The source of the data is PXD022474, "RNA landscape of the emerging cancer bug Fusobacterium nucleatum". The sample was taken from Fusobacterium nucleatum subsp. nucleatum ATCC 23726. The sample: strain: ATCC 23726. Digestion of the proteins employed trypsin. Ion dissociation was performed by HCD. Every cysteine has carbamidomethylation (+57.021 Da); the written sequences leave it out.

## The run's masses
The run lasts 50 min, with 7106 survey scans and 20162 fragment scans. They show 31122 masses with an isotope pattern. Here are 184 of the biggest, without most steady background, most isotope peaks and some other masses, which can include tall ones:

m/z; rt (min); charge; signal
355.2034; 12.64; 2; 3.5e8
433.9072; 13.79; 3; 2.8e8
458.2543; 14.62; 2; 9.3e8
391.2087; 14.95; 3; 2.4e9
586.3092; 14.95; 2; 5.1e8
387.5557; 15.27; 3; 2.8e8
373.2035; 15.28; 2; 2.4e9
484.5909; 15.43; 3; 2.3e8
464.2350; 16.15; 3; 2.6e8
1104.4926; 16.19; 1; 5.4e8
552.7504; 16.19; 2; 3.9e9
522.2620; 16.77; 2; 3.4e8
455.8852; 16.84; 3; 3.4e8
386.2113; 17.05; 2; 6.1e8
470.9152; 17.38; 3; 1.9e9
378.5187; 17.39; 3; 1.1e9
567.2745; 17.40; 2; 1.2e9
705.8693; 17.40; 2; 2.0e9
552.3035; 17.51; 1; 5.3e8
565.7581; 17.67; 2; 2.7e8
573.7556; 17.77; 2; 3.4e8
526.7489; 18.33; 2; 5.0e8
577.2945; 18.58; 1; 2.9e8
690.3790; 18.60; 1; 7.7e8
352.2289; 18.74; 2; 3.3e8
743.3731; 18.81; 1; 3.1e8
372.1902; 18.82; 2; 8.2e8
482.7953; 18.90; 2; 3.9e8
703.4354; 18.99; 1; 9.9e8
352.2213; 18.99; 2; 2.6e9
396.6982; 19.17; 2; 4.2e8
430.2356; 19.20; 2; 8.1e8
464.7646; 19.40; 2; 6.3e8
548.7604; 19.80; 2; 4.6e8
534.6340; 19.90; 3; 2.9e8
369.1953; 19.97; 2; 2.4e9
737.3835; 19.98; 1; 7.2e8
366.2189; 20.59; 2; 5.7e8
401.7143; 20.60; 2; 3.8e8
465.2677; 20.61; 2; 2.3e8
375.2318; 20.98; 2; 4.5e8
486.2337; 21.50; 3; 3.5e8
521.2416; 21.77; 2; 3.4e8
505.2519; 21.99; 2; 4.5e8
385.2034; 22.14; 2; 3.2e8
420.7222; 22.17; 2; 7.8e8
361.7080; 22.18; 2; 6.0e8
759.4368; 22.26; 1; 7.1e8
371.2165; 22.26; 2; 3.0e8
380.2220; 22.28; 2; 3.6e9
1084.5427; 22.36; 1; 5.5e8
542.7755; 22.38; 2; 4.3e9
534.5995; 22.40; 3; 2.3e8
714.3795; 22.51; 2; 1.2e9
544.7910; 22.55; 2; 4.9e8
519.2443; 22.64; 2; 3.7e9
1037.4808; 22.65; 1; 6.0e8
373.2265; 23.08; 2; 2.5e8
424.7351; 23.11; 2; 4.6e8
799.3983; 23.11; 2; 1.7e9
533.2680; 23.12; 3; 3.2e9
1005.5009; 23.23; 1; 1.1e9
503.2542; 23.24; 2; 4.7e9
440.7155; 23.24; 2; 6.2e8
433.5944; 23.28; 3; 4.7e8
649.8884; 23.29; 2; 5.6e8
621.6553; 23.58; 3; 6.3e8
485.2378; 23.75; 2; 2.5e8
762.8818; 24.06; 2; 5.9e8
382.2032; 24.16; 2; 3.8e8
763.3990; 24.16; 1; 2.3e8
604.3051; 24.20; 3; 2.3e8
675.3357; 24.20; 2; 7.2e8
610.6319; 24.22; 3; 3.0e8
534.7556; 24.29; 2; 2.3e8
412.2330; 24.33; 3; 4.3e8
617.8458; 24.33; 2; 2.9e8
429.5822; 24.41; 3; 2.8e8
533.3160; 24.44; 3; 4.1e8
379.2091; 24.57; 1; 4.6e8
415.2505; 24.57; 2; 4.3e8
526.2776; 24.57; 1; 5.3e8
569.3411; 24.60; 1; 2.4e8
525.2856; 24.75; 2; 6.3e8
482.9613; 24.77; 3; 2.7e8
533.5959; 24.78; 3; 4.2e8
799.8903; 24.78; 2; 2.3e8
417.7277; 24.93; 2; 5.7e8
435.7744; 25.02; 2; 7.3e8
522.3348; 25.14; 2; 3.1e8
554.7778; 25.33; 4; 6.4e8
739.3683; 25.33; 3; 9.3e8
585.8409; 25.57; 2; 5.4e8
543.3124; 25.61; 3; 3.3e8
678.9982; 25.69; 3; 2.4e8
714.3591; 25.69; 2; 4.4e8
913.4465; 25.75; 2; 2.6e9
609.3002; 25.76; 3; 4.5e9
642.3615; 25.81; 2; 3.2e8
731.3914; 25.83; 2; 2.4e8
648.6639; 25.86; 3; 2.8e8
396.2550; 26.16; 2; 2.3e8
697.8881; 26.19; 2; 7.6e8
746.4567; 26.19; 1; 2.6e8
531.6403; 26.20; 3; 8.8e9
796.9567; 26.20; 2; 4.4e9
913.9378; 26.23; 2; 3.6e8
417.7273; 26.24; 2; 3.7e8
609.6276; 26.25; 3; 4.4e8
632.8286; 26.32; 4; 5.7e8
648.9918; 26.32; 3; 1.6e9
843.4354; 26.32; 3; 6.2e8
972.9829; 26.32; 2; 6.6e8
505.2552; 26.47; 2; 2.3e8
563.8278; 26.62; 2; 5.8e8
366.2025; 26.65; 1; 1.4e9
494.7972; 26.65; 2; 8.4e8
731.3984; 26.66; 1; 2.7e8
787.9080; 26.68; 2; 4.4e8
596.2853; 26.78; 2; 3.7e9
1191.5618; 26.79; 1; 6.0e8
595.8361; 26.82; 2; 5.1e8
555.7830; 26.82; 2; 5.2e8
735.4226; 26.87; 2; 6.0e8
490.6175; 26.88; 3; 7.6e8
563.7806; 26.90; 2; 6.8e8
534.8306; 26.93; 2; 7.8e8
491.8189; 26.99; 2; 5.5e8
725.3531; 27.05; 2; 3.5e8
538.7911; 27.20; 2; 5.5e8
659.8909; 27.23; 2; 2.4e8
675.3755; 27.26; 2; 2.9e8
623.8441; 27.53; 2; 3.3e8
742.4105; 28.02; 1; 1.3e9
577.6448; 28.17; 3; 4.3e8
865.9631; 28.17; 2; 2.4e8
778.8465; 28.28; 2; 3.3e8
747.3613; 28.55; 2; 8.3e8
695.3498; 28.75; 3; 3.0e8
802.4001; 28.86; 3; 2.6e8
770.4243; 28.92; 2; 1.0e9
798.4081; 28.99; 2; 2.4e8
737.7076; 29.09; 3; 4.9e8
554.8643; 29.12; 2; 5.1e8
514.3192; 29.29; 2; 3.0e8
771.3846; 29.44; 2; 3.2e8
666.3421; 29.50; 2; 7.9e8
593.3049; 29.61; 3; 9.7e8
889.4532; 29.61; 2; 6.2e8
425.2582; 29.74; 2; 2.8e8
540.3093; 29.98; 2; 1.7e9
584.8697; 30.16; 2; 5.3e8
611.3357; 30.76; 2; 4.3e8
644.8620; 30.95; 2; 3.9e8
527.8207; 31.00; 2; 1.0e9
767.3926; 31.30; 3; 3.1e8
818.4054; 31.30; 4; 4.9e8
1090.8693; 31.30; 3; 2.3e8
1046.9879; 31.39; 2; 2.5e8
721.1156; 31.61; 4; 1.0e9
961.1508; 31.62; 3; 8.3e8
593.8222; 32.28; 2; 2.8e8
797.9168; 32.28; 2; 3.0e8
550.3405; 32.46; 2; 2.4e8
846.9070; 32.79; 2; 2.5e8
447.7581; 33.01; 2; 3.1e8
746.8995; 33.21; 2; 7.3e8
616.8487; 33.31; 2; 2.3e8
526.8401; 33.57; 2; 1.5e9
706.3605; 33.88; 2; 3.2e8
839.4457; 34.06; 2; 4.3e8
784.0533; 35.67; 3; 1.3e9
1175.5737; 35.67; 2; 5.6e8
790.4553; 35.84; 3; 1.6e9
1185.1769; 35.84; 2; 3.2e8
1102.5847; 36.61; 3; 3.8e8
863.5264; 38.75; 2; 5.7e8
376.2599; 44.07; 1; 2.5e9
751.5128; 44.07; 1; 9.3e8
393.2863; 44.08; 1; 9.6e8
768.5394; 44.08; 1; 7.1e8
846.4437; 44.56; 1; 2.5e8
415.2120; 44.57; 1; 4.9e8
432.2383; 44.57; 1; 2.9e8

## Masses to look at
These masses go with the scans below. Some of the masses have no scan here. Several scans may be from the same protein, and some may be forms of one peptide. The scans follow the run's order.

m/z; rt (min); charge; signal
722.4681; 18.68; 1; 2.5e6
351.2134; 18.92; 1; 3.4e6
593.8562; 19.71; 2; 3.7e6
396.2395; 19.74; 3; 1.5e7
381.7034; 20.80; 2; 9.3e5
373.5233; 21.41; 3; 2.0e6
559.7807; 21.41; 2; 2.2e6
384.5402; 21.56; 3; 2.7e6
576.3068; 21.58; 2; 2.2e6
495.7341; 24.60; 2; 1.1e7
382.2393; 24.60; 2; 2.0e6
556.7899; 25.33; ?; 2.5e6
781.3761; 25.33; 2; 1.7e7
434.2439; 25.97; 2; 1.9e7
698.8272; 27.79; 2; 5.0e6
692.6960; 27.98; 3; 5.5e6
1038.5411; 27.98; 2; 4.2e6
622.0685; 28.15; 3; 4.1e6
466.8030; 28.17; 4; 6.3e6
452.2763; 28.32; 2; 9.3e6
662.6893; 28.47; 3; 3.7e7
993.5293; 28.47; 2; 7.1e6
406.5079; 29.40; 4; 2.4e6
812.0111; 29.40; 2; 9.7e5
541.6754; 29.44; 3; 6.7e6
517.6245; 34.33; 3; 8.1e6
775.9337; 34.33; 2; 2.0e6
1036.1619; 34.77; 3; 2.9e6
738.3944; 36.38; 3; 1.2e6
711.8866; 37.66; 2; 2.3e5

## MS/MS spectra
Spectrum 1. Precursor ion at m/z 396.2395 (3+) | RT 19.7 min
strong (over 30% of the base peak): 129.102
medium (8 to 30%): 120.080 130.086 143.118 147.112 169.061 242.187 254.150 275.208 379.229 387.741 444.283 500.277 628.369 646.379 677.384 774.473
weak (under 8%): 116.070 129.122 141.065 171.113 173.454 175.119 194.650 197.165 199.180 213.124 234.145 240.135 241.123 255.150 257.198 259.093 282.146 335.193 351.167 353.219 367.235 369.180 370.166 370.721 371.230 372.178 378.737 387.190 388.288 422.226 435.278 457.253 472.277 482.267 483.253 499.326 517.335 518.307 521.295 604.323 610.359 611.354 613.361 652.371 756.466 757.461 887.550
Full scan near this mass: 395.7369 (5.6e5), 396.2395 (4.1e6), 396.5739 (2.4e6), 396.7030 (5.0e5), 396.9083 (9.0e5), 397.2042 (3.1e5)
Fragment annotation: 147.112 -> y1 +K; 275.208 -> y2 +K; 388.288 -> y3 +L; 194.650 -> y3^2; 517.335 -> y4 +E; 646.379 -> y5 +E; 774.473 -> y6 +K; 387.741 -> y6^2; 887.550 -> y7 +I; 444.283 -> y7^2; 129.102 -> y1-18; 130.086 -> y1-17; 257.198 -> y2-18; 499.326 -> y4-18; 628.369 -> y5-18; 756.466 -> y6-18; 378.737 -> y6-18^2; 379.229 -> y6-17^2; 435.278 -> y7-18^2; 169.061 -> b2-18; 282.146 -> b3-18; 652.371 -> b6-18; 353.219 -> IKE-18 internal; 369.180 -> KEE-18 internal; 371.230 -> IKE internal; 372.178 -> EEL internal; 387.190 -> KEE internal
Matches:
- EGIIKEELKK | high
From: Phosphate acyltransferase (plsX, Q8RGX8)

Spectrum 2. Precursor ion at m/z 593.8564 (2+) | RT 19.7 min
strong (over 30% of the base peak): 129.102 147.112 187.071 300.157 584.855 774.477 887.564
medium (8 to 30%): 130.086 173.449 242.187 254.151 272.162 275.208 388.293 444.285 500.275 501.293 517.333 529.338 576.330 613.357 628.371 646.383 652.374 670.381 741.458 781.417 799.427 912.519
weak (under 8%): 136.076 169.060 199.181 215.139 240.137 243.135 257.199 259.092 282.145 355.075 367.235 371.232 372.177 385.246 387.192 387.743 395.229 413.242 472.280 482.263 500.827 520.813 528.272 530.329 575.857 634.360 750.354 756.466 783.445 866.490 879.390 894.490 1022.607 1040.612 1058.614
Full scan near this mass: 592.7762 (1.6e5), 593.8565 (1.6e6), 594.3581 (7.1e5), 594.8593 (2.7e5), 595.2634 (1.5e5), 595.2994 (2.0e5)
Same neutral mass as scan 1, in a different charge state and at about the same time. Recurring here: scan 1's y2, y3, y4, y5, y6, y6^2, y7 and y7^2.
Fragment annotation: 147.112 -> y1 +K; 275.208 -> y2 +K; 388.293 -> y3 +L; 517.333 -> y4 +E; 646.383 -> y5 +E; 774.477 -> y6 +K; 387.743 -> y6^2; 887.564 -> y7 +I; 444.285 -> y7^2; 500.827 -> y8^2 +I; 529.338 -> y9^2 +G; 187.071 -> b2 +EG; 300.157 -> b3 +I; 413.242 -> b4 +I; 670.381 -> b6 +KE; 799.427 -> b7 +E; 912.519 -> b8 +L; 1040.612 -> b9 +K; 520.813 -> b9^2; 129.102 -> y1-18; 130.086 -> y1-17; 257.199 -> y2-18; 628.371 -> y5-18; 756.466 -> y6-18; 169.060 -> b2-18; 282.145 -> b3-18; 395.229 -> b4-18; 652.374 -> b6-18; 781.417 -> b7-18; 894.490 -> b8-18; 1022.607 -> b9-18; 272.162 -> a3; 385.246 -> a4; 584.855 -> precursor-18^2; 215.139 -> EL-28 internal; 242.187 -> IK internal; 243.135 -> EL internal; 259.092 -> EE internal; 371.232 -> IKE internal; 372.177 -> EEL internal; 387.192 -> KEE internal; 500.275 -> IKEE internal
Matches:
- EGIIKEELKK | high
From: Phosphate acyltransferase (plsX, Q8RGX8)

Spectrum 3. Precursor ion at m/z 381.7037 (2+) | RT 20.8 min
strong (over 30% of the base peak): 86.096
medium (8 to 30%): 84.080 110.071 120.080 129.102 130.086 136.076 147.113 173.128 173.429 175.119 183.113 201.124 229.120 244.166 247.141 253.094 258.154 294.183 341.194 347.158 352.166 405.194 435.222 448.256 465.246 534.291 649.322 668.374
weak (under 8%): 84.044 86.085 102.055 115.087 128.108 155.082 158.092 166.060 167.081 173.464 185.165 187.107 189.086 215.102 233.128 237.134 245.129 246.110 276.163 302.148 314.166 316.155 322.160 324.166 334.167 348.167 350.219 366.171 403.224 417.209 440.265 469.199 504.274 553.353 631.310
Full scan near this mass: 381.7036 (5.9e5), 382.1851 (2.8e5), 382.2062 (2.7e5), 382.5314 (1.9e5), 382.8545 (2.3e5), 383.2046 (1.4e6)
Fragment annotation: 147.113 -> y1 +K; 534.291 -> y5; 649.322 -> y6 +D; 229.120 -> b2 +ID; 316.155 -> b3 +S; 129.102 -> y1-18; 130.086 -> y1-17; 631.310 -> y6-18; 201.124 -> a2; 84.080 -> imm K-17; 86.096 -> imm L/I
Matches:
- IDSVNSK | very low
From: Uncharacterized protein (HMPREF0397_0243, D5RAK8), if the peptide is right

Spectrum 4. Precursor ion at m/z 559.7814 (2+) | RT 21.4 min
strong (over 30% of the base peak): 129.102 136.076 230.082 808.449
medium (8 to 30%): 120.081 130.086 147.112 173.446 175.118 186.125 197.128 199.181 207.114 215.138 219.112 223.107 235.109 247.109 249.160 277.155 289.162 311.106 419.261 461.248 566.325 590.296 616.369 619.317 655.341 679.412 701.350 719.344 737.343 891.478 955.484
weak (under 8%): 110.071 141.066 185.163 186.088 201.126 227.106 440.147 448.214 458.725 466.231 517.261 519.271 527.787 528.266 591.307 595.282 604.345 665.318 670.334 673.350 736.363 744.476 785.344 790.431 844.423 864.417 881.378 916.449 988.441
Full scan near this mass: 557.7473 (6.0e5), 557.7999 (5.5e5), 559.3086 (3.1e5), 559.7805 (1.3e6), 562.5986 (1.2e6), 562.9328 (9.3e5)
Fragment annotation: 147.112 -> y1 +K; 419.261 -> y4 +SGK; 566.325 -> y5 +F; 679.412 -> y6 +I; 808.449 -> y7 +E; 955.484 -> y8 +M[Oxidation]; 311.106 -> b2 +YM[Oxidation]; 440.147 -> b3 +E; 129.102 -> y1-18; 130.086 -> y1-17; 201.126 -> y4-18^2; 790.431 -> y7-18; 247.109 -> b2-64; 120.081 -> imm F; 136.076 -> imm Y
Matches:
- YM[Oxidation]EIFSGKK | high
From: Phosphate acyltransferase (plsX, Q8RGX8)

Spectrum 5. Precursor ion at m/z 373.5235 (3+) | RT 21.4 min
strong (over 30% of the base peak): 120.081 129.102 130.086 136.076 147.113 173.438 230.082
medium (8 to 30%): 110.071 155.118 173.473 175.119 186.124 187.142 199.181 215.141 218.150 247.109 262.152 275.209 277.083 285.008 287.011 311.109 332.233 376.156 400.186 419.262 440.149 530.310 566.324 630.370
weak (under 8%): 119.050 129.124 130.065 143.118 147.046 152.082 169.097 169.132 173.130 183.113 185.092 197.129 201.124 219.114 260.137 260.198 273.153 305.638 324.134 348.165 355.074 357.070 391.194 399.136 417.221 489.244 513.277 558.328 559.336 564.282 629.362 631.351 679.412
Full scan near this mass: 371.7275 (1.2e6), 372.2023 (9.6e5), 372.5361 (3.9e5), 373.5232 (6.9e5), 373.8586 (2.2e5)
Same neutral mass as scan 4, in a different charge state and at about the same time. Recurring here: that scan's b2, b3, y1, y4, y5 and y6.
Fragment annotation: 147.113 -> y1 +K; 275.209 -> y2 +K; 332.233 -> y3 +G; 419.262 -> y4 +S; 566.324 -> y5 +F; 679.412 -> y6 +I; 311.109 -> b2 +YM[Oxidation]; 440.149 -> b3 +E; 129.102 -> y1-18; 130.086 -> y1-17; 247.109 -> b2-64; 120.081 -> imm F; 136.076 -> imm Y
Matches:
- YM[Oxidation]EIFSGKK | high
From: Phosphate acyltransferase (plsX, Q8RGX8)

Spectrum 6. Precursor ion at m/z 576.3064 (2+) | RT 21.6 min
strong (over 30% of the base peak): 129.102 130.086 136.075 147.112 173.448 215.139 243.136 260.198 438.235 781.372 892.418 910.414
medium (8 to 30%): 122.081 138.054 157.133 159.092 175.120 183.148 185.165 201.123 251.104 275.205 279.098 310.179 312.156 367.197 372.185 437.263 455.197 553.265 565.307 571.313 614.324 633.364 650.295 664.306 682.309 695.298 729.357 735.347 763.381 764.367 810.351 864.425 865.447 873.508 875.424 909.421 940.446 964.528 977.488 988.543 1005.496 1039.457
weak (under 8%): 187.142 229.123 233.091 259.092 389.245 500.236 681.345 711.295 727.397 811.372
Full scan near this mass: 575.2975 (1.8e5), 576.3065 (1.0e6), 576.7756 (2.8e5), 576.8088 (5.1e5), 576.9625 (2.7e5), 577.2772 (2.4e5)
Fragment annotation: 147.112 -> y1 +K; 260.198 -> y2 +I; 389.245 -> y3 +E; 873.508 -> y7; 437.263 -> y7^2; 988.543 -> y8 +D; 279.098 -> b2 +YD; 650.295 -> b5 +TNR; 763.381 -> b6 +I; 892.418 -> b7 +E; 1005.496 -> b8 +I; 129.102 -> y1-18; 130.086 -> y1-17; 251.104 -> a2; 864.425 -> a7; 136.075 -> imm Y
Matches:
- YDTNRIEIK | high
From: Phosphate acyltransferase (plsX, Q8RGX8)
Likely co-fragmented peptide: LEEVEDAGYK (2+, m/z 576.77): 243.136 -> b2; 310.179 -> y2; 367.197 -> y3; 438.235 -> y4; 553.265 -> y5; 682.309 -> y6; 781.372 -> y7; 910.414 -> y8; 1039.457 -> y9

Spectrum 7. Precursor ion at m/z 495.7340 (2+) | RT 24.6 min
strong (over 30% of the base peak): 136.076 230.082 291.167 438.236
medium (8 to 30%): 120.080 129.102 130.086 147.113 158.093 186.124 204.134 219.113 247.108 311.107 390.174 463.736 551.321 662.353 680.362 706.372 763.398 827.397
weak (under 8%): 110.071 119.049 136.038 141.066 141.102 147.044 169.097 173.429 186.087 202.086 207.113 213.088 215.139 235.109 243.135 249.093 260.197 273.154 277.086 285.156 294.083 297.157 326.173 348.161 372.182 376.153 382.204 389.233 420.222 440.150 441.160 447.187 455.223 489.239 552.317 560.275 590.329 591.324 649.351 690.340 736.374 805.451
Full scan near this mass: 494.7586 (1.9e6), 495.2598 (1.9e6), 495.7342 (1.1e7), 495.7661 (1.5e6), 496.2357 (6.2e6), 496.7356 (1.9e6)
Compared with scan 4, the neutral mass is about 128.09 Da lighter. Recurring here: that scan's b2, b3 and y1. Moved by the same mass: that scan's y4 to 291.167 (y3 here), y5 to 438.236 (y4 here), y6 to 551.321 (y5 here), y7 to 680.362 (y6 here), y8 to 827.397 (y7 here).
Fragment annotation: 147.113 -> y1 +K; 204.134 -> y2 +G; 291.167 -> y3 +S; 438.236 -> y4 +F; 551.321 -> y5 +I; 680.362 -> y6 +E; 827.397 -> y7 +M[Oxidation]; 311.107 -> b2 +YM[Oxidation]; 440.150 -> b3 +E; 129.102 -> y1-18; 130.086 -> y1-17; 186.124 -> y2-18; 273.154 -> y3-18; 420.222 -> y4-18; 662.353 -> y6-18; 763.398 -> y7-64; 247.108 -> b2-64; 376.153 -> b3-64; 463.736 -> precursor-64^2; 207.113 -> FS-28 internal; 215.139 -> EI-28 internal; 235.109 -> FS internal; 243.135 -> EI internal; 249.093 -> M[Oxidation]E-28 internal; 277.086 -> M[Oxidation]E internal; 120.080 -> imm F; 136.076 -> imm Y
Matches:
- YM[Oxidation]EIFSGK | high
From: Phosphate acyltransferase (plsX, Q8RGX8)

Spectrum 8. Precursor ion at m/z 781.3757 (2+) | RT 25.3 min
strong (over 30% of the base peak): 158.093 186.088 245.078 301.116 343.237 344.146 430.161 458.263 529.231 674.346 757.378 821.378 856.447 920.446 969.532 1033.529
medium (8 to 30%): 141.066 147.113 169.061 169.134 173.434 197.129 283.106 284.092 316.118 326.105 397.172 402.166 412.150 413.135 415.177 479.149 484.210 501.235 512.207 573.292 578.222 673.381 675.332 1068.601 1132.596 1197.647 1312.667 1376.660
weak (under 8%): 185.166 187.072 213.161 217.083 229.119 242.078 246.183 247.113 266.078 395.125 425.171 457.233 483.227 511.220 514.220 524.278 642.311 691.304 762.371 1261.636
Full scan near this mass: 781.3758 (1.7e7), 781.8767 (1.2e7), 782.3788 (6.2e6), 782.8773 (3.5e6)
Fragment annotation: 147.113 -> y1 +K; 246.183 -> y2 +V; 343.237 -> y3 +P; 458.263 -> y4 +D; 573.292 -> y5 +D; 674.346 -> y6 +T; 821.378 -> y7 +M[Oxidation]; 920.446 -> y8 +V; 1033.529 -> y9 +I; 1132.596 -> y10 +V; 1261.636 -> y11 +E; 1376.660 -> y12 +D; 186.088 -> b2 +NA; 301.116 -> b3 +D; 430.161 -> b4 +E; 529.231 -> b5 +V; 642.311 -> b6 +I; 757.378 -> y7-64; 856.447 -> y8-64; 969.532 -> y9-64; 1068.601 -> y10-64; 1197.647 -> y11-64; 1312.667 -> y12-64; 169.061 -> b2-17; 283.106 -> b3-18; 284.092 -> b3-17; 412.150 -> b4-18; 413.135 -> b4-17; 511.220 -> b5-18; 512.207 -> b5-17; 158.093 -> a2; 402.166 -> a4; 501.235 -> a5; 169.134 -> PV-28 internal; 185.166 -> VI-28 internal; 187.072 -> AD internal; 197.129 -> PV internal; 213.161 -> VI internal; 217.083 -> TD internal; 229.119 -> EV internal; 245.078 -> DE internal; 247.113 -> VM[Oxidation] internal; 316.118 -> ADE internal; 344.146 -> DEV internal; 457.233 -> DEVI internal; 479.149 -> M[Oxidation]TDD internal
Matches:
- NADEVIVM[Oxidation]TDDPVK | high
From: Phosphate acyltransferase (plsX, Q8RGX8)

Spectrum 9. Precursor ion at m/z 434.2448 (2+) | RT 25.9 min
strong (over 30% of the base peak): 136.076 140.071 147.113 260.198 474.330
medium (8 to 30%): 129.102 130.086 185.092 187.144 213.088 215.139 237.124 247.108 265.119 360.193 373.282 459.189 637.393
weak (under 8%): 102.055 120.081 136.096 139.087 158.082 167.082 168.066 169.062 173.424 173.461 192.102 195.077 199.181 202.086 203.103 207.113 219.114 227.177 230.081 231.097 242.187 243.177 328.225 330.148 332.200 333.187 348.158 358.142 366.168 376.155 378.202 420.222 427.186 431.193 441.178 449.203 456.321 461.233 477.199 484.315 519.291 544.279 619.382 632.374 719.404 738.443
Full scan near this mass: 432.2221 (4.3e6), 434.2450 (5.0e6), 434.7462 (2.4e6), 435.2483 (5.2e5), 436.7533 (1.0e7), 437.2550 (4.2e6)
Fragment annotation: 147.113 -> y1 +K; 260.198 -> y2 +L; 373.282 -> y3 +L; 474.330 -> y4 +T; 637.393 -> y5 +Y; 738.443 -> y6 +T; 231.097 -> b2 +ET; 129.102 -> y1-18; 130.086 -> y1-17; 242.187 -> y2-18; 456.321 -> y4-18; 619.382 -> y5-18; 213.088 -> b2-18; 376.155 -> b3-18; 477.199 -> b4-18; 102.055 -> a1; 203.103 -> a2; 366.168 -> a3; 187.144 -> TL-28 internal; 199.181 -> LL-28 internal; 215.139 -> TL internal; 227.177 -> LL internal; 237.124 -> TY-28 internal; 247.108 -> TY-18 internal; 265.119 -> TY internal; 328.225 -> TLL internal; 360.193 -> YTL-18 internal; 378.202 -> YTL internal; 136.076 -> imm Y
Matches:
- ETYTLLK | high
From: a variant or close relative of Phosphate acyltransferase (plsX, Q8RGX8)
Likely co-fragmented peptide: FSLVTSGR (2+, m/z 433.74): 420.222 -> y4; 519.291 -> y5; 632.374 -> y6; 719.404 -> y7

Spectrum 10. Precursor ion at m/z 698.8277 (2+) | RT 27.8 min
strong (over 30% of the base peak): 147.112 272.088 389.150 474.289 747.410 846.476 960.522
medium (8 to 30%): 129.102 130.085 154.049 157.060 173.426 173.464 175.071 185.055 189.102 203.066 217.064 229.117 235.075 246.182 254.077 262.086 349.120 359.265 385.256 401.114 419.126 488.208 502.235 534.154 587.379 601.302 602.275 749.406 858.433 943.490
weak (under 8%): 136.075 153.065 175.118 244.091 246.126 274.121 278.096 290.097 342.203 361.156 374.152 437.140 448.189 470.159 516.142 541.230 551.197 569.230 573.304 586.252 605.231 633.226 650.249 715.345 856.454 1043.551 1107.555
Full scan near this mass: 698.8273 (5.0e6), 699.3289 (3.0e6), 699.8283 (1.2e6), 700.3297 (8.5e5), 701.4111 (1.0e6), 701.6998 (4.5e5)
Fragment annotation: 147.112 -> y1 +K; 246.182 -> y2 +V; 359.265 -> y3 +L; 474.289 -> y4 +D; 587.379 -> y5 +I; 747.410 -> y6 +C; 846.476 -> y7 +V; 960.522 -> y8 +N; 1107.555 -> y9 +M[Oxidation]; 203.066 -> b2 +DS; 290.097 -> b3 +S; 437.140 -> b4 +M[Oxidation]; 650.249 -> b6 +NV; 129.102 -> y1-18; 130.085 -> y1-17; 943.490 -> y8-17; 1043.551 -> y9-64; 185.055 -> b2-18; 272.088 -> b3-18; 419.126 -> b4-18; 534.154 -> b5-17; 586.252 -> b6-64; 633.226 -> b6-17; 175.071 -> a2; 217.064 -> SM[Oxidation]-18 internal; 229.117 -> ID internal; 235.075 -> SM[Oxidation] internal; 246.126 -> CI-28 internal; 262.086 -> M[Oxidation]N internal; 274.121 -> CI internal; 342.203 -> IDL internal; 349.120 -> SM[Oxidation]N internal; 361.156 -> M[Oxidation]NV internal; 374.152 -> NVC internal; 389.150 -> CID internal; 448.189 -> SM[Oxidation]NV internal; 502.235 -> CIDL internal
Matches:
- DSSM[Oxidation]NVCIDLVK | high
From: Phosphate acyltransferase (plsX, Q8RGX8)

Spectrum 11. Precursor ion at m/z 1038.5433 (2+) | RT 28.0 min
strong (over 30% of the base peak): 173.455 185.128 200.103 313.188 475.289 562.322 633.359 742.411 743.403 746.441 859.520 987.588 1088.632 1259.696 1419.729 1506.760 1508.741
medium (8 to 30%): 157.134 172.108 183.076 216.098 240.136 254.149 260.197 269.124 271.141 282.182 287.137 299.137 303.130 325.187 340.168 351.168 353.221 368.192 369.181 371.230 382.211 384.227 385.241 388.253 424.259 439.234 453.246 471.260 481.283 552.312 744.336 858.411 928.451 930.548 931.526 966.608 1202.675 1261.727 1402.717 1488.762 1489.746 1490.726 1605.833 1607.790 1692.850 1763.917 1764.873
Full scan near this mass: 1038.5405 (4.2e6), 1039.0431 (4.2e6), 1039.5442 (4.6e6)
Fragment annotation: 260.197 -> y2 +LK; 388.253 -> y3 +Q; 475.289 -> y4 +S; 562.322 -> y5 +S; 633.359 -> y6 +A; 746.441 -> y7 +L; 859.520 -> y8 +L; 930.548 -> y9 +A; 987.588 -> y10 +G; 1088.632 -> y11 +T; 1202.675 -> y12 +N; 1259.696 -> y13 +G; 1419.729 -> y14 +C; 1506.760 -> y15 +S; 1605.833 -> y16 +V; 1692.850 -> y17 +S; 1763.917 -> y18 +A; 185.128 -> b2 +LA; 313.188 -> b3 +Q; 384.227 -> b4 +A; 471.260 -> b5 +S; 371.230 -> y3-17; 1402.717 -> y14-17; 1488.762 -> y15-18; 1489.746 -> y15-17; 453.246 -> b5-18; 552.312 -> b6-18; 157.134 -> a2; 172.108 -> AQ-28 internal; 200.103 -> AQ internal; 216.098 -> NT internal; 269.124 -> QAS-18 internal; 271.141 -> AQA internal; 287.137 -> QAS internal; 303.130 -> SSQ internal
Matches:
- LAQASVSCGNTGALLASSQLK | low
- IAQASVSCGNTGALLASSQLK | low
From: Phosphate acyltransferase (plsX, Q8RGX8)

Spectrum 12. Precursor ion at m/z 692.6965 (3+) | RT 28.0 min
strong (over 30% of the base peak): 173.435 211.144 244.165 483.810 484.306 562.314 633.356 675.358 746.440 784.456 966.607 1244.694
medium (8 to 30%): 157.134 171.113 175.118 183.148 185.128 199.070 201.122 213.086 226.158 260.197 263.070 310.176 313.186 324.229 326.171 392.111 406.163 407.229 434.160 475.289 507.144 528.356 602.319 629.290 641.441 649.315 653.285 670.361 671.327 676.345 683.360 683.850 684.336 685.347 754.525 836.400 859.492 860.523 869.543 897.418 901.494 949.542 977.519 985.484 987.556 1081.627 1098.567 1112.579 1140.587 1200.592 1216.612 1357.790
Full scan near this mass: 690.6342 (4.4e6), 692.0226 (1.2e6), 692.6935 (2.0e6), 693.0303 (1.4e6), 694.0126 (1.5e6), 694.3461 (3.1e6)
Fragment annotation: 260.197 -> y2 +LK; 475.289 -> y4 +SQ; 562.314 -> y5 +S; 633.356 -> y6 +A; 746.440 -> y7 +L; 185.128 -> b2 +LA; 313.186 -> b3 +Q; 157.134 -> a2
Matches:
- LAQASVSCGNTGALLASSQLK | low
- IAQASVSCGNTGALLASSQLK | low
From: Phosphate acyltransferase (plsX, Q8RGX8)

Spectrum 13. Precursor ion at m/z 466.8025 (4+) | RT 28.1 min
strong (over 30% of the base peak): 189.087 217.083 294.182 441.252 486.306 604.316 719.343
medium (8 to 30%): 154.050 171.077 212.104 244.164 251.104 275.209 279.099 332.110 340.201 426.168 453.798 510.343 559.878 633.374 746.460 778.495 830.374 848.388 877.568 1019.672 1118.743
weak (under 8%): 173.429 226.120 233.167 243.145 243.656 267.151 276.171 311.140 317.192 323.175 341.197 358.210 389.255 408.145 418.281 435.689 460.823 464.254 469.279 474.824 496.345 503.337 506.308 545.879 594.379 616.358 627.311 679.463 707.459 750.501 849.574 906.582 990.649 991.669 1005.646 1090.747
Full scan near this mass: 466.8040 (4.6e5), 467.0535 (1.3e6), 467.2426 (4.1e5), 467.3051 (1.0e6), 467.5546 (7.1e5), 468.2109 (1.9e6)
Fragment annotation: 275.209 -> y2 +KK; 389.255 -> y3 +N; 486.306 -> y4 +P; 243.656 -> y4^2; 633.374 -> y5 +F; 317.192 -> y5^2; 746.460 -> y6 +L; 418.281 -> b8^2; 474.824 -> b9^2 +I; 1019.672 -> b10 +A; 510.343 -> b10^2; 1118.743 -> b11 +V; 559.878 -> b11^2; 469.279 -> y4-17; 1090.747 -> a11; 340.201 -> PNK internal
Matches:
- IKGVLRPAIAVLFPNKK | high
From: Phosphate acyltransferase (plsX, Q8RGX8)

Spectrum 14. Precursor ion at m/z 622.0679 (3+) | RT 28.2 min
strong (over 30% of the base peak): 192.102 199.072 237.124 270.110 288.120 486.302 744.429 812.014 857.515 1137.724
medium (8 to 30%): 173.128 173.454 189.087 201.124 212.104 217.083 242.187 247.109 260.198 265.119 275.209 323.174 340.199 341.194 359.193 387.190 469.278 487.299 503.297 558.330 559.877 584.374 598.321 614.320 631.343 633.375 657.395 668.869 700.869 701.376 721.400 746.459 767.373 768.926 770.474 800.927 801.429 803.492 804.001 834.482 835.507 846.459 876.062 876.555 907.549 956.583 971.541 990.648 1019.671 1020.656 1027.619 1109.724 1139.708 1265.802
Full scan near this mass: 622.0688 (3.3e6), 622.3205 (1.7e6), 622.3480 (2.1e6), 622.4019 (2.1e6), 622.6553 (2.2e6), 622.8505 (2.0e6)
Same neutral mass as scan 13, in a different charge state and at about the same time. Shared peaks include scan 13's b10, b11^2, y2, y4, y5 and y6.
Fragment annotation: 275.209 -> y2 +KK; 486.302 -> y4 +PN; 633.375 -> y5 +F; 746.459 -> y6 +L; 812.014 -> y15^2; 876.062 -> y16^2 +K; 584.374 -> y16^3; 242.187 -> b2 +IK; 1019.671 -> b10; 559.877 -> b11^2 +V; 469.278 -> y4-17; 803.492 -> y15-17^2; 340.199 -> PNK internal; 804.001 -> y15-17^2 iso1
Matches:
- IKGVLRPAIAVLFPNKK | fairly high
From: Phosphate acyltransferase (plsX, Q8RGX8)

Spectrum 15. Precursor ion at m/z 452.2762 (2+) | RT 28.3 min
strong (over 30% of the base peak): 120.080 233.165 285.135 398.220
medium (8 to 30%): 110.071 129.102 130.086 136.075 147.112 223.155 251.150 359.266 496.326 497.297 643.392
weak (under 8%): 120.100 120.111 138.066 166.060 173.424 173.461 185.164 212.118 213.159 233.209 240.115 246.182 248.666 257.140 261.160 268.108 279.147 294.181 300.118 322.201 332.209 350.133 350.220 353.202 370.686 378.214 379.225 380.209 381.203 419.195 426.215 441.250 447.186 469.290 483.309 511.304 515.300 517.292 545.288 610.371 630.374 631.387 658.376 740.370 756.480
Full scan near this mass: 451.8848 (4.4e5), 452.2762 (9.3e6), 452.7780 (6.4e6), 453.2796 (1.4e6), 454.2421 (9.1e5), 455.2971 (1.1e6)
Fragment annotation: 147.112 -> y1 +K; 246.182 -> y2 +V; 359.266 -> y3 +I; 496.326 -> y4 +H; 248.666 -> y4^2; 643.392 -> y5 +F; 322.201 -> y5^2; 756.480 -> y6 +I; 261.160 -> b2 +FI; 545.288 -> b4 +FH; 658.376 -> b5 +I; 379.225 -> b6^2 +V; 129.102 -> y1-18; 130.086 -> y1-17; 233.165 -> a2; 517.292 -> a4; 630.374 -> a5; 185.164 -> IV-28 internal; 213.159 -> IV internal; 223.155 -> HI-28 internal; 251.150 -> HI internal; 257.140 -> FH-28 internal; 285.135 -> FH internal; 350.220 -> HIV internal; 398.220 -> IFH internal; 511.304 -> IFHI internal; 110.071 -> imm H; 120.080 -> imm F
Matches:
- FIFHIVK | high
From: Phosphate acyltransferase (plsX, Q8RGX8)

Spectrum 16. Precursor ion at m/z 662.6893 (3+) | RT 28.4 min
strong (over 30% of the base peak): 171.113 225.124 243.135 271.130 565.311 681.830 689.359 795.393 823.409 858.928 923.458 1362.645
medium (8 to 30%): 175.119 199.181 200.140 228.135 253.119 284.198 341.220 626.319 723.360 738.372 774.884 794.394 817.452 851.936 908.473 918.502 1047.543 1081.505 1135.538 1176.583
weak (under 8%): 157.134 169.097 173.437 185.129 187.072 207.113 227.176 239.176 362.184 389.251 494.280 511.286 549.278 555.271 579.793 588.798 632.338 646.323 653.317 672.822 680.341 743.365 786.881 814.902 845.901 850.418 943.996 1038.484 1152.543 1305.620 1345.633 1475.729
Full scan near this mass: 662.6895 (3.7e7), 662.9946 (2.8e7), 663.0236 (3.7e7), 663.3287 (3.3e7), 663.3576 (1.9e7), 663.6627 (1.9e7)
Fragment annotation: 175.119 -> y1 +R; 389.251 -> y3 +LT; 632.338 -> y5 +NE; 689.359 -> y6 +G; 817.452 -> y7 +K; 918.502 -> y8 +T; 1047.543 -> y9 +E; 1176.583 -> y10 +E; 588.798 -> y10^2; 1305.620 -> y11 +E; 653.317 -> y11^2; 1362.645 -> y12 +G; 681.830 -> y12^2; 1475.729 -> y13 +I; 738.372 -> y13^2; 795.393 -> y14^2 +N; 851.936 -> y15^2 +L; 908.473 -> y16^2 +L; 943.996 -> y17^2 +A; 171.113 -> b2 +VA; 284.198 -> b3 +L; 579.793 -> y10-18^2; 1345.633 -> y12-17; 672.822 -> y12-18^2; 786.881 -> y14-17^2; 341.220 -> LLN internal
Matches:
- VALLNIGEEETKGNELTR | high
From: Phosphate acyltransferase (plsX, Q8RGX8)

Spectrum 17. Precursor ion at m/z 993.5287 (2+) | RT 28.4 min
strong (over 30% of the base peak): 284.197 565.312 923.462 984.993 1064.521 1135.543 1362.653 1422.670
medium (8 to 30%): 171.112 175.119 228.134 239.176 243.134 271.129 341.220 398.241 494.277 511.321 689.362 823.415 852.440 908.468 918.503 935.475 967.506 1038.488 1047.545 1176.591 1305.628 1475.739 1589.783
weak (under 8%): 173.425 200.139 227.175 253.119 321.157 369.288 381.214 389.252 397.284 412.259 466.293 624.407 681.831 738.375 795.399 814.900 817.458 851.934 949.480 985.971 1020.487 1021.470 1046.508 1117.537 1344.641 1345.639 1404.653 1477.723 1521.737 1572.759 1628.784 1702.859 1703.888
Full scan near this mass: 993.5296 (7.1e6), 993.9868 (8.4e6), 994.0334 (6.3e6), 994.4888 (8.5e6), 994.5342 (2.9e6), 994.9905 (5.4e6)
Same neutral mass as scan 16, at another charge and at about the same time. Shared peaks include that scan's y11, y12, y12^2, y13, y13^2, y14^2, y15^2 and y16^2.
Fragment annotation: 175.119 -> y1 +R; 389.252 -> y3 +LT; 689.362 -> y6 +GNE; 817.458 -> y7 +K; 918.503 -> y8 +T; 1047.545 -> y9 +E; 1176.591 -> y10 +E; 1305.628 -> y11 +E; 1362.653 -> y12 +G; 681.831 -> y12^2; 1475.739 -> y13 +I; 738.375 -> y13^2; 1589.783 -> y14 +N; 795.399 -> y14^2; 1702.859 -> y15 +L; 851.934 -> y15^2; 908.468 -> y16^2 +L; 171.112 -> b2 +VA; 284.197 -> b3 +L; 397.284 -> b4 +L; 511.321 -> b5 +N; 624.407 -> b6 +I; 1344.641 -> y12-18; 1345.639 -> y12-17; 1572.759 -> y14-17; 935.475 -> y17-17^2; 369.288 -> a4; 200.139 -> LN-28 internal; 227.175 -> LL internal; 228.134 -> LN internal; 243.134 -> EL internal; 341.220 -> LLN internal; 398.241 -> LNIG internal; 412.259 -> ALLN internal
Matches:
- VALLNIGEEETKGNELTR | high
From: Phosphate acyltransferase (plsX, Q8RGX8)

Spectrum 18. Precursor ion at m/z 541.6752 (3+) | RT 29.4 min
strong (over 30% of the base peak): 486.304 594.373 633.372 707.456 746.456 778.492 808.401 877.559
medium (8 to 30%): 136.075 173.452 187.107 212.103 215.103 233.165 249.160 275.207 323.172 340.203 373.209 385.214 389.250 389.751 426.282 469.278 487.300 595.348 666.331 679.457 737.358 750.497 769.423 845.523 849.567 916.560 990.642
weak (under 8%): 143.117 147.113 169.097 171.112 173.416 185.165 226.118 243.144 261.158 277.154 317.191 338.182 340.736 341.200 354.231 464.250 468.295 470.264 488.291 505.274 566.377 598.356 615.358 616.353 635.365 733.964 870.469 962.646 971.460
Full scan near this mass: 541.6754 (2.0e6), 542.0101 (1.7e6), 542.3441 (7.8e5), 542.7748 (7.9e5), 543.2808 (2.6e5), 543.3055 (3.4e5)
Against scan 13, the neutral mass is about 241.18 Da lighter. Recurring here: scan 13's y2, y3, y4, y5, y5^2 and y6. Moved by the same mass, divided by the ion's charge: that scan's b9^2 to 354.231 (b7^2 here), b10 to 778.492 (b8 here), b10^2 to 389.751 (b8^2 here), b11 to 877.559 (b9 here).
Fragment annotation: 147.113 -> y1 +K; 275.207 -> y2 +K; 389.250 -> y3 +N; 486.304 -> y4 +P; 633.372 -> y5 +F; 317.191 -> y5^2; 746.456 -> y6 +L; 845.523 -> y7 +V; 916.560 -> y8 +A; 733.964 -> y13^2; 426.282 -> b4; 594.373 -> b6 +PA; 707.456 -> b7 +I; 354.231 -> b7^2; 778.492 -> b8 +A; 389.751 -> b8^2; 877.559 -> b9 +V; 990.642 -> b10 +L; 468.295 -> y4-18; 469.278 -> y4-17; 566.377 -> a6; 679.457 -> a7; 750.497 -> a8; 849.567 -> a9; 962.646 -> a10; 143.117 -> AV-28 internal; 169.097 -> PA internal; 171.112 -> AV internal; 212.103 -> PN internal; 233.165 -> LF-28 internal; 243.144 -> NK internal; 261.158 -> LF internal
Matches:
- GVLRPAIAVLFPNKK | high
From: Phosphate acyltransferase (plsX, Q8RGX8)

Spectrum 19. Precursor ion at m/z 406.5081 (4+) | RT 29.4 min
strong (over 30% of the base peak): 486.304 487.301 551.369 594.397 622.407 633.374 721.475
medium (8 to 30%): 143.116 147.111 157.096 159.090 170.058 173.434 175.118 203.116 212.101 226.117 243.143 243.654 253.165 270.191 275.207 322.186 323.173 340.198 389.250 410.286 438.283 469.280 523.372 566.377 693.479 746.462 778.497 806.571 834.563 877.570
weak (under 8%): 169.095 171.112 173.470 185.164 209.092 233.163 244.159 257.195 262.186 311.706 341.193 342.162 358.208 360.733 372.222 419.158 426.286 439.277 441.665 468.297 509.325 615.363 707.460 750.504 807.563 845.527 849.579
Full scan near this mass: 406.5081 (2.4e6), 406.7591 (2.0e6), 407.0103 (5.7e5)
Same neutral mass as scan 18, at another charge and at about the same time. Recurring here: that scan's b9, y1, y2, y3, y4, y5, y6 and y7.
Fragment annotation: 147.111 -> y1 +K; 275.207 -> y2 +K; 389.250 -> y3 +N; 486.304 -> y4 +P; 243.654 -> y4^2; 633.374 -> y5 +F; 746.462 -> y6 +L; 845.527 -> y7 +V; 157.096 -> b2 +GV; 426.286 -> b4 +LR; 707.460 -> b7 +PAI; 778.497 -> b8 +A; 877.570 -> b9 +V; 439.277 -> b9^2; 372.222 -> y3-17; 468.297 -> y4-18; 469.280 -> y4-17; 253.165 -> b5-18^2; 750.504 -> a8; 340.198 -> PNK internal; 438.283 -> LRPA internal
Matches:
- GVLRPAIAVLFPNKK | high
From: Phosphate acyltransferase (plsX, Q8RGX8)

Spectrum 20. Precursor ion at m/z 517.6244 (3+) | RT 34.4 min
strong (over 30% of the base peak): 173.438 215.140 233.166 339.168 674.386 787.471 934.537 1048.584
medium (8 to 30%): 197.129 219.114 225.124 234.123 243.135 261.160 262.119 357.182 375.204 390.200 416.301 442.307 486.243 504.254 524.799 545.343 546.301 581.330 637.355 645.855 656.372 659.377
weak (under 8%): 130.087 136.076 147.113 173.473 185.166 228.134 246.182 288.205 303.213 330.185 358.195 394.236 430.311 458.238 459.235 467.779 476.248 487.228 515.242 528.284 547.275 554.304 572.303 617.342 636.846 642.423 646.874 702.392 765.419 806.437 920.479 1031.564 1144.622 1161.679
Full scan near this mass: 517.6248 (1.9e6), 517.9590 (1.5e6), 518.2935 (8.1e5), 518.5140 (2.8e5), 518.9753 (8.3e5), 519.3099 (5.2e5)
Fragment annotation: 147.113 -> y1 +K; 303.213 -> y2 +R; 416.301 -> y3 +L; 545.343 -> y4 +E; 674.386 -> y5 +E; 787.471 -> y6 +I; 394.236 -> y6^2; 934.537 -> y7 +F; 467.779 -> y7^2; 1048.584 -> y8 +N; 524.799 -> y8^2; 1161.679 -> y9 +L; 581.330 -> y9^2; 645.855 -> y10^2 +E; 702.392 -> y11^2 +I; 261.160 -> b2 +FI; 390.200 -> b3 +E; 130.087 -> y1-17; 656.372 -> y5-18; 1031.564 -> y8-17; 1144.622 -> y9-17; 636.846 -> y10-18^2; 637.355 -> y10-17^2; 233.166 -> a2; 215.140 -> IE-28 internal; 225.124 -> IE-18 internal; 228.134 -> LN internal; 234.123 -> NF-28 internal; 243.135 -> IE internal; 262.119 -> NF internal; 375.204 -> LNF internal
Matches:
- FIELNFIEELRK | high
From: Phosphate acyltransferase (plsX, Q8RGX8)

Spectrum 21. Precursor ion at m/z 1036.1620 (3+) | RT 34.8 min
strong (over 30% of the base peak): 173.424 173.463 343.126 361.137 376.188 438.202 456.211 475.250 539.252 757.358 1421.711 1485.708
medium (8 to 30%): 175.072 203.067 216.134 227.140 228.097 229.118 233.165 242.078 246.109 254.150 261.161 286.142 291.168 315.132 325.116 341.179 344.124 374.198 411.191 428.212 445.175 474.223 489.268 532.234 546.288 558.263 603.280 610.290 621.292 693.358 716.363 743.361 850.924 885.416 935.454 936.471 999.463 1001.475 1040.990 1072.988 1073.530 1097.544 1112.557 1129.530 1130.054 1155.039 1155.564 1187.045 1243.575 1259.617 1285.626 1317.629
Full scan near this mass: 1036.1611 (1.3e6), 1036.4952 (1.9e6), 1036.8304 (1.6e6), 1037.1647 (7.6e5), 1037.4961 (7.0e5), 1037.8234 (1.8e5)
Fragment annotation: 291.168 -> y3 +GSK; 438.202 -> y4 +M[Oxidation]; 539.252 -> y5 +T; 610.290 -> y6 +A; 757.358 -> y7 +F; 885.416 -> y8 +Q; 999.463 -> y9 +N; 1112.557 -> y10 +L; 1259.617 -> y11 +F; 1485.708 -> y13 +PE; 743.361 -> y13^2; 850.924 -> y15^2 +SK; 1187.045 -> y22^2; 203.067 -> b2 +DS; 361.137 -> b4 +GT; 474.223 -> b5 +L; 621.292 -> b6 +F; 216.134 -> y2-18; 475.250 -> y5-64; 546.288 -> y6-64; 693.358 -> y7-64; 1421.711 -> y13-64; 242.078 -> b3-18; 343.126 -> b4-18; 456.211 -> b5-18; 603.280 -> b6-18; 716.363 -> b7-18; 175.072 -> a2; 228.097 -> SGT-18 internal; 229.118 -> LD internal; 233.165 -> LF-28 internal; 246.109 -> SGT internal; 261.161 -> LF internal; 286.142 -> DLG internal; 376.188 -> FLD internal
Matches:
- DSGTLFLDLGANSDSKPEFLNQFATM[Oxidation]GSK | high
From: Phosphate acyltransferase (plsX, Q8RGX8)

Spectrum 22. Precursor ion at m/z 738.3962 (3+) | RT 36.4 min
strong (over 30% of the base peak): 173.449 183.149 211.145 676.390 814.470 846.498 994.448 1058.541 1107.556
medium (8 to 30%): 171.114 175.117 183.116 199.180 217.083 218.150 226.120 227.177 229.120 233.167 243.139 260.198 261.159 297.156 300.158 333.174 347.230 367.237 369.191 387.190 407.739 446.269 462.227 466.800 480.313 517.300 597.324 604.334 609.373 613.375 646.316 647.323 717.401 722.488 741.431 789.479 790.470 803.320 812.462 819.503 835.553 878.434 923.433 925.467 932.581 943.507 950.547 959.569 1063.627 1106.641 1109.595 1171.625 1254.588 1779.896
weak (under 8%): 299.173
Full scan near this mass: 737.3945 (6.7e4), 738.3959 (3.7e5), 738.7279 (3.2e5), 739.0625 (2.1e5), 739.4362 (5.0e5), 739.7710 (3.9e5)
Fragment annotation: 260.198 -> y2 +LK; 347.230 -> y3 +S; 676.390 -> y6 +SEL; 789.479 -> y7 +L; 846.498 -> y8 +G; 959.569 -> y9 +L; 1106.641 -> y10 +F; 646.316 -> b6; 994.448 -> b10; 1254.588 -> b12 +IF; 925.467 -> b18-17^2; 299.173 -> GGAI internal; 387.190 -> GLSE internal
Matches:
- KTEASEYGGAIFLGLSELSLK | fairly high
From: Phosphate acyltransferase (plsX, Q8RGX8)

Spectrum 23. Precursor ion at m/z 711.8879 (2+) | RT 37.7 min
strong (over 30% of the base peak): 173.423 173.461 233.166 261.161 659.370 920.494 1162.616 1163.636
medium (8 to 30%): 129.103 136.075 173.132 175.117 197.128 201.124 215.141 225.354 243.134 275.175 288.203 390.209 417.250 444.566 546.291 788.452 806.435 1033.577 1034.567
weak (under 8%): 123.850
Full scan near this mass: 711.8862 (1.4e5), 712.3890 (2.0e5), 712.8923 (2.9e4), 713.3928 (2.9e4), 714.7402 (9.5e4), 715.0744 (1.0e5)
Relative to scan 20, this peptide measures about 128.09 Da lighter. Recurring here: that scan's b2 and b3. Moved by the same mass: that scan's y2 to 175.117 (y1 here), y3 to 288.203 (y2 here), y4 to 417.250 (y3 here), y5 to 546.291 (y4 here), y6 to 659.370 (y5 here).
Fragment annotation: 175.117 -> y1 +R; 288.203 -> y2 +L; 417.250 -> y3 +E; 546.291 -> y4 +E; 659.370 -> y5 +I; 806.435 -> y6 +F; 920.494 -> y7 +N; 1033.577 -> y8 +L; 1162.616 -> y9 +E; 261.161 -> b2 +FI; 390.209 -> b3 +E; 233.166 -> a2; 215.141 -> IE-28 internal; 243.134 -> IE internal
Matches:
- FIELNFIEELR | high
From: Phosphate acyltransferase (plsX, Q8RGX8)

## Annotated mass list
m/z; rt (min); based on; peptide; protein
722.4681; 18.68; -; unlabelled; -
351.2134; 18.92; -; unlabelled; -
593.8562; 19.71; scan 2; EGIIKEELKK; plsX
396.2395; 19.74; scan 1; EGIIKEELKK; plsX
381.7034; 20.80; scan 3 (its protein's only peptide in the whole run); IDSVNSK (only a guess); Uncharacterized protein (D5RAK8), if the peptide is right (rests on one peptide)
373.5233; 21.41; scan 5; YM[Oxidation]EIFSGKK; plsX
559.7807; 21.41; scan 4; YM[Oxidation]EIFSGKK; plsX
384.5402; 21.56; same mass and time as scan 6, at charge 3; YDTNRIEIK; plsX
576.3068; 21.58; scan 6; YDTNRIEIK; plsX
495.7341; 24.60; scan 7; YM[Oxidation]EIFSGK; plsX
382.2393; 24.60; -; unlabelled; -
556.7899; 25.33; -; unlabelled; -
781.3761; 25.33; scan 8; NADEVIVM[Oxidation]TDDPVK; plsX
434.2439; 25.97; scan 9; ETYTLLK; a variant or close relative of plsX
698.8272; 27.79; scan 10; DSSM[Oxidation]NVCIDLVK; plsX
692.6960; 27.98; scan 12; LAQASVSCGNTGALLASSQLK (I or L uncertain); plsX
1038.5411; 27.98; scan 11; LAQASVSCGNTGALLASSQLK (I or L uncertain); plsX
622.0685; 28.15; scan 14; IKGVLRPAIAVLFPNKK; plsX
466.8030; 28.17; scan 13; IKGVLRPAIAVLFPNKK; plsX
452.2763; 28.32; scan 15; FIFHIVK; plsX
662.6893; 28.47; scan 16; VALLNIGEEETKGNELTR; plsX
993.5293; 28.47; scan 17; VALLNIGEEETKGNELTR; plsX
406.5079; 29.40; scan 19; GVLRPAIAVLFPNKK; plsX
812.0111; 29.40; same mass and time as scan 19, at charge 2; GVLRPAIAVLFPNKK; plsX
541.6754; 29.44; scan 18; GVLRPAIAVLFPNKK; plsX
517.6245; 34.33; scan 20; FIELNFIEELRK; plsX
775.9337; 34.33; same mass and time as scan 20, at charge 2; FIELNFIEELRK; plsX
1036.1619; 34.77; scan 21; DSGTLFLDLGANSDSKPEFLNQFATM[Oxidation]GSK; plsX
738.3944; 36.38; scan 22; KTEASEYGGAIFLGLSELSLK; plsX
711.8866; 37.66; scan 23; FIELNFIEELR; plsX

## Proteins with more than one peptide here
- Scans 1, 2, 4, 5, 6, 7, 8, 9, 10, 11, 12, 13, 14, 15, 16, 17, 18, 19, 20, 21, 22 and 23: 16 peptides of Phosphate acyltransferase (plsX, Q8RGX8) or of its close relatives.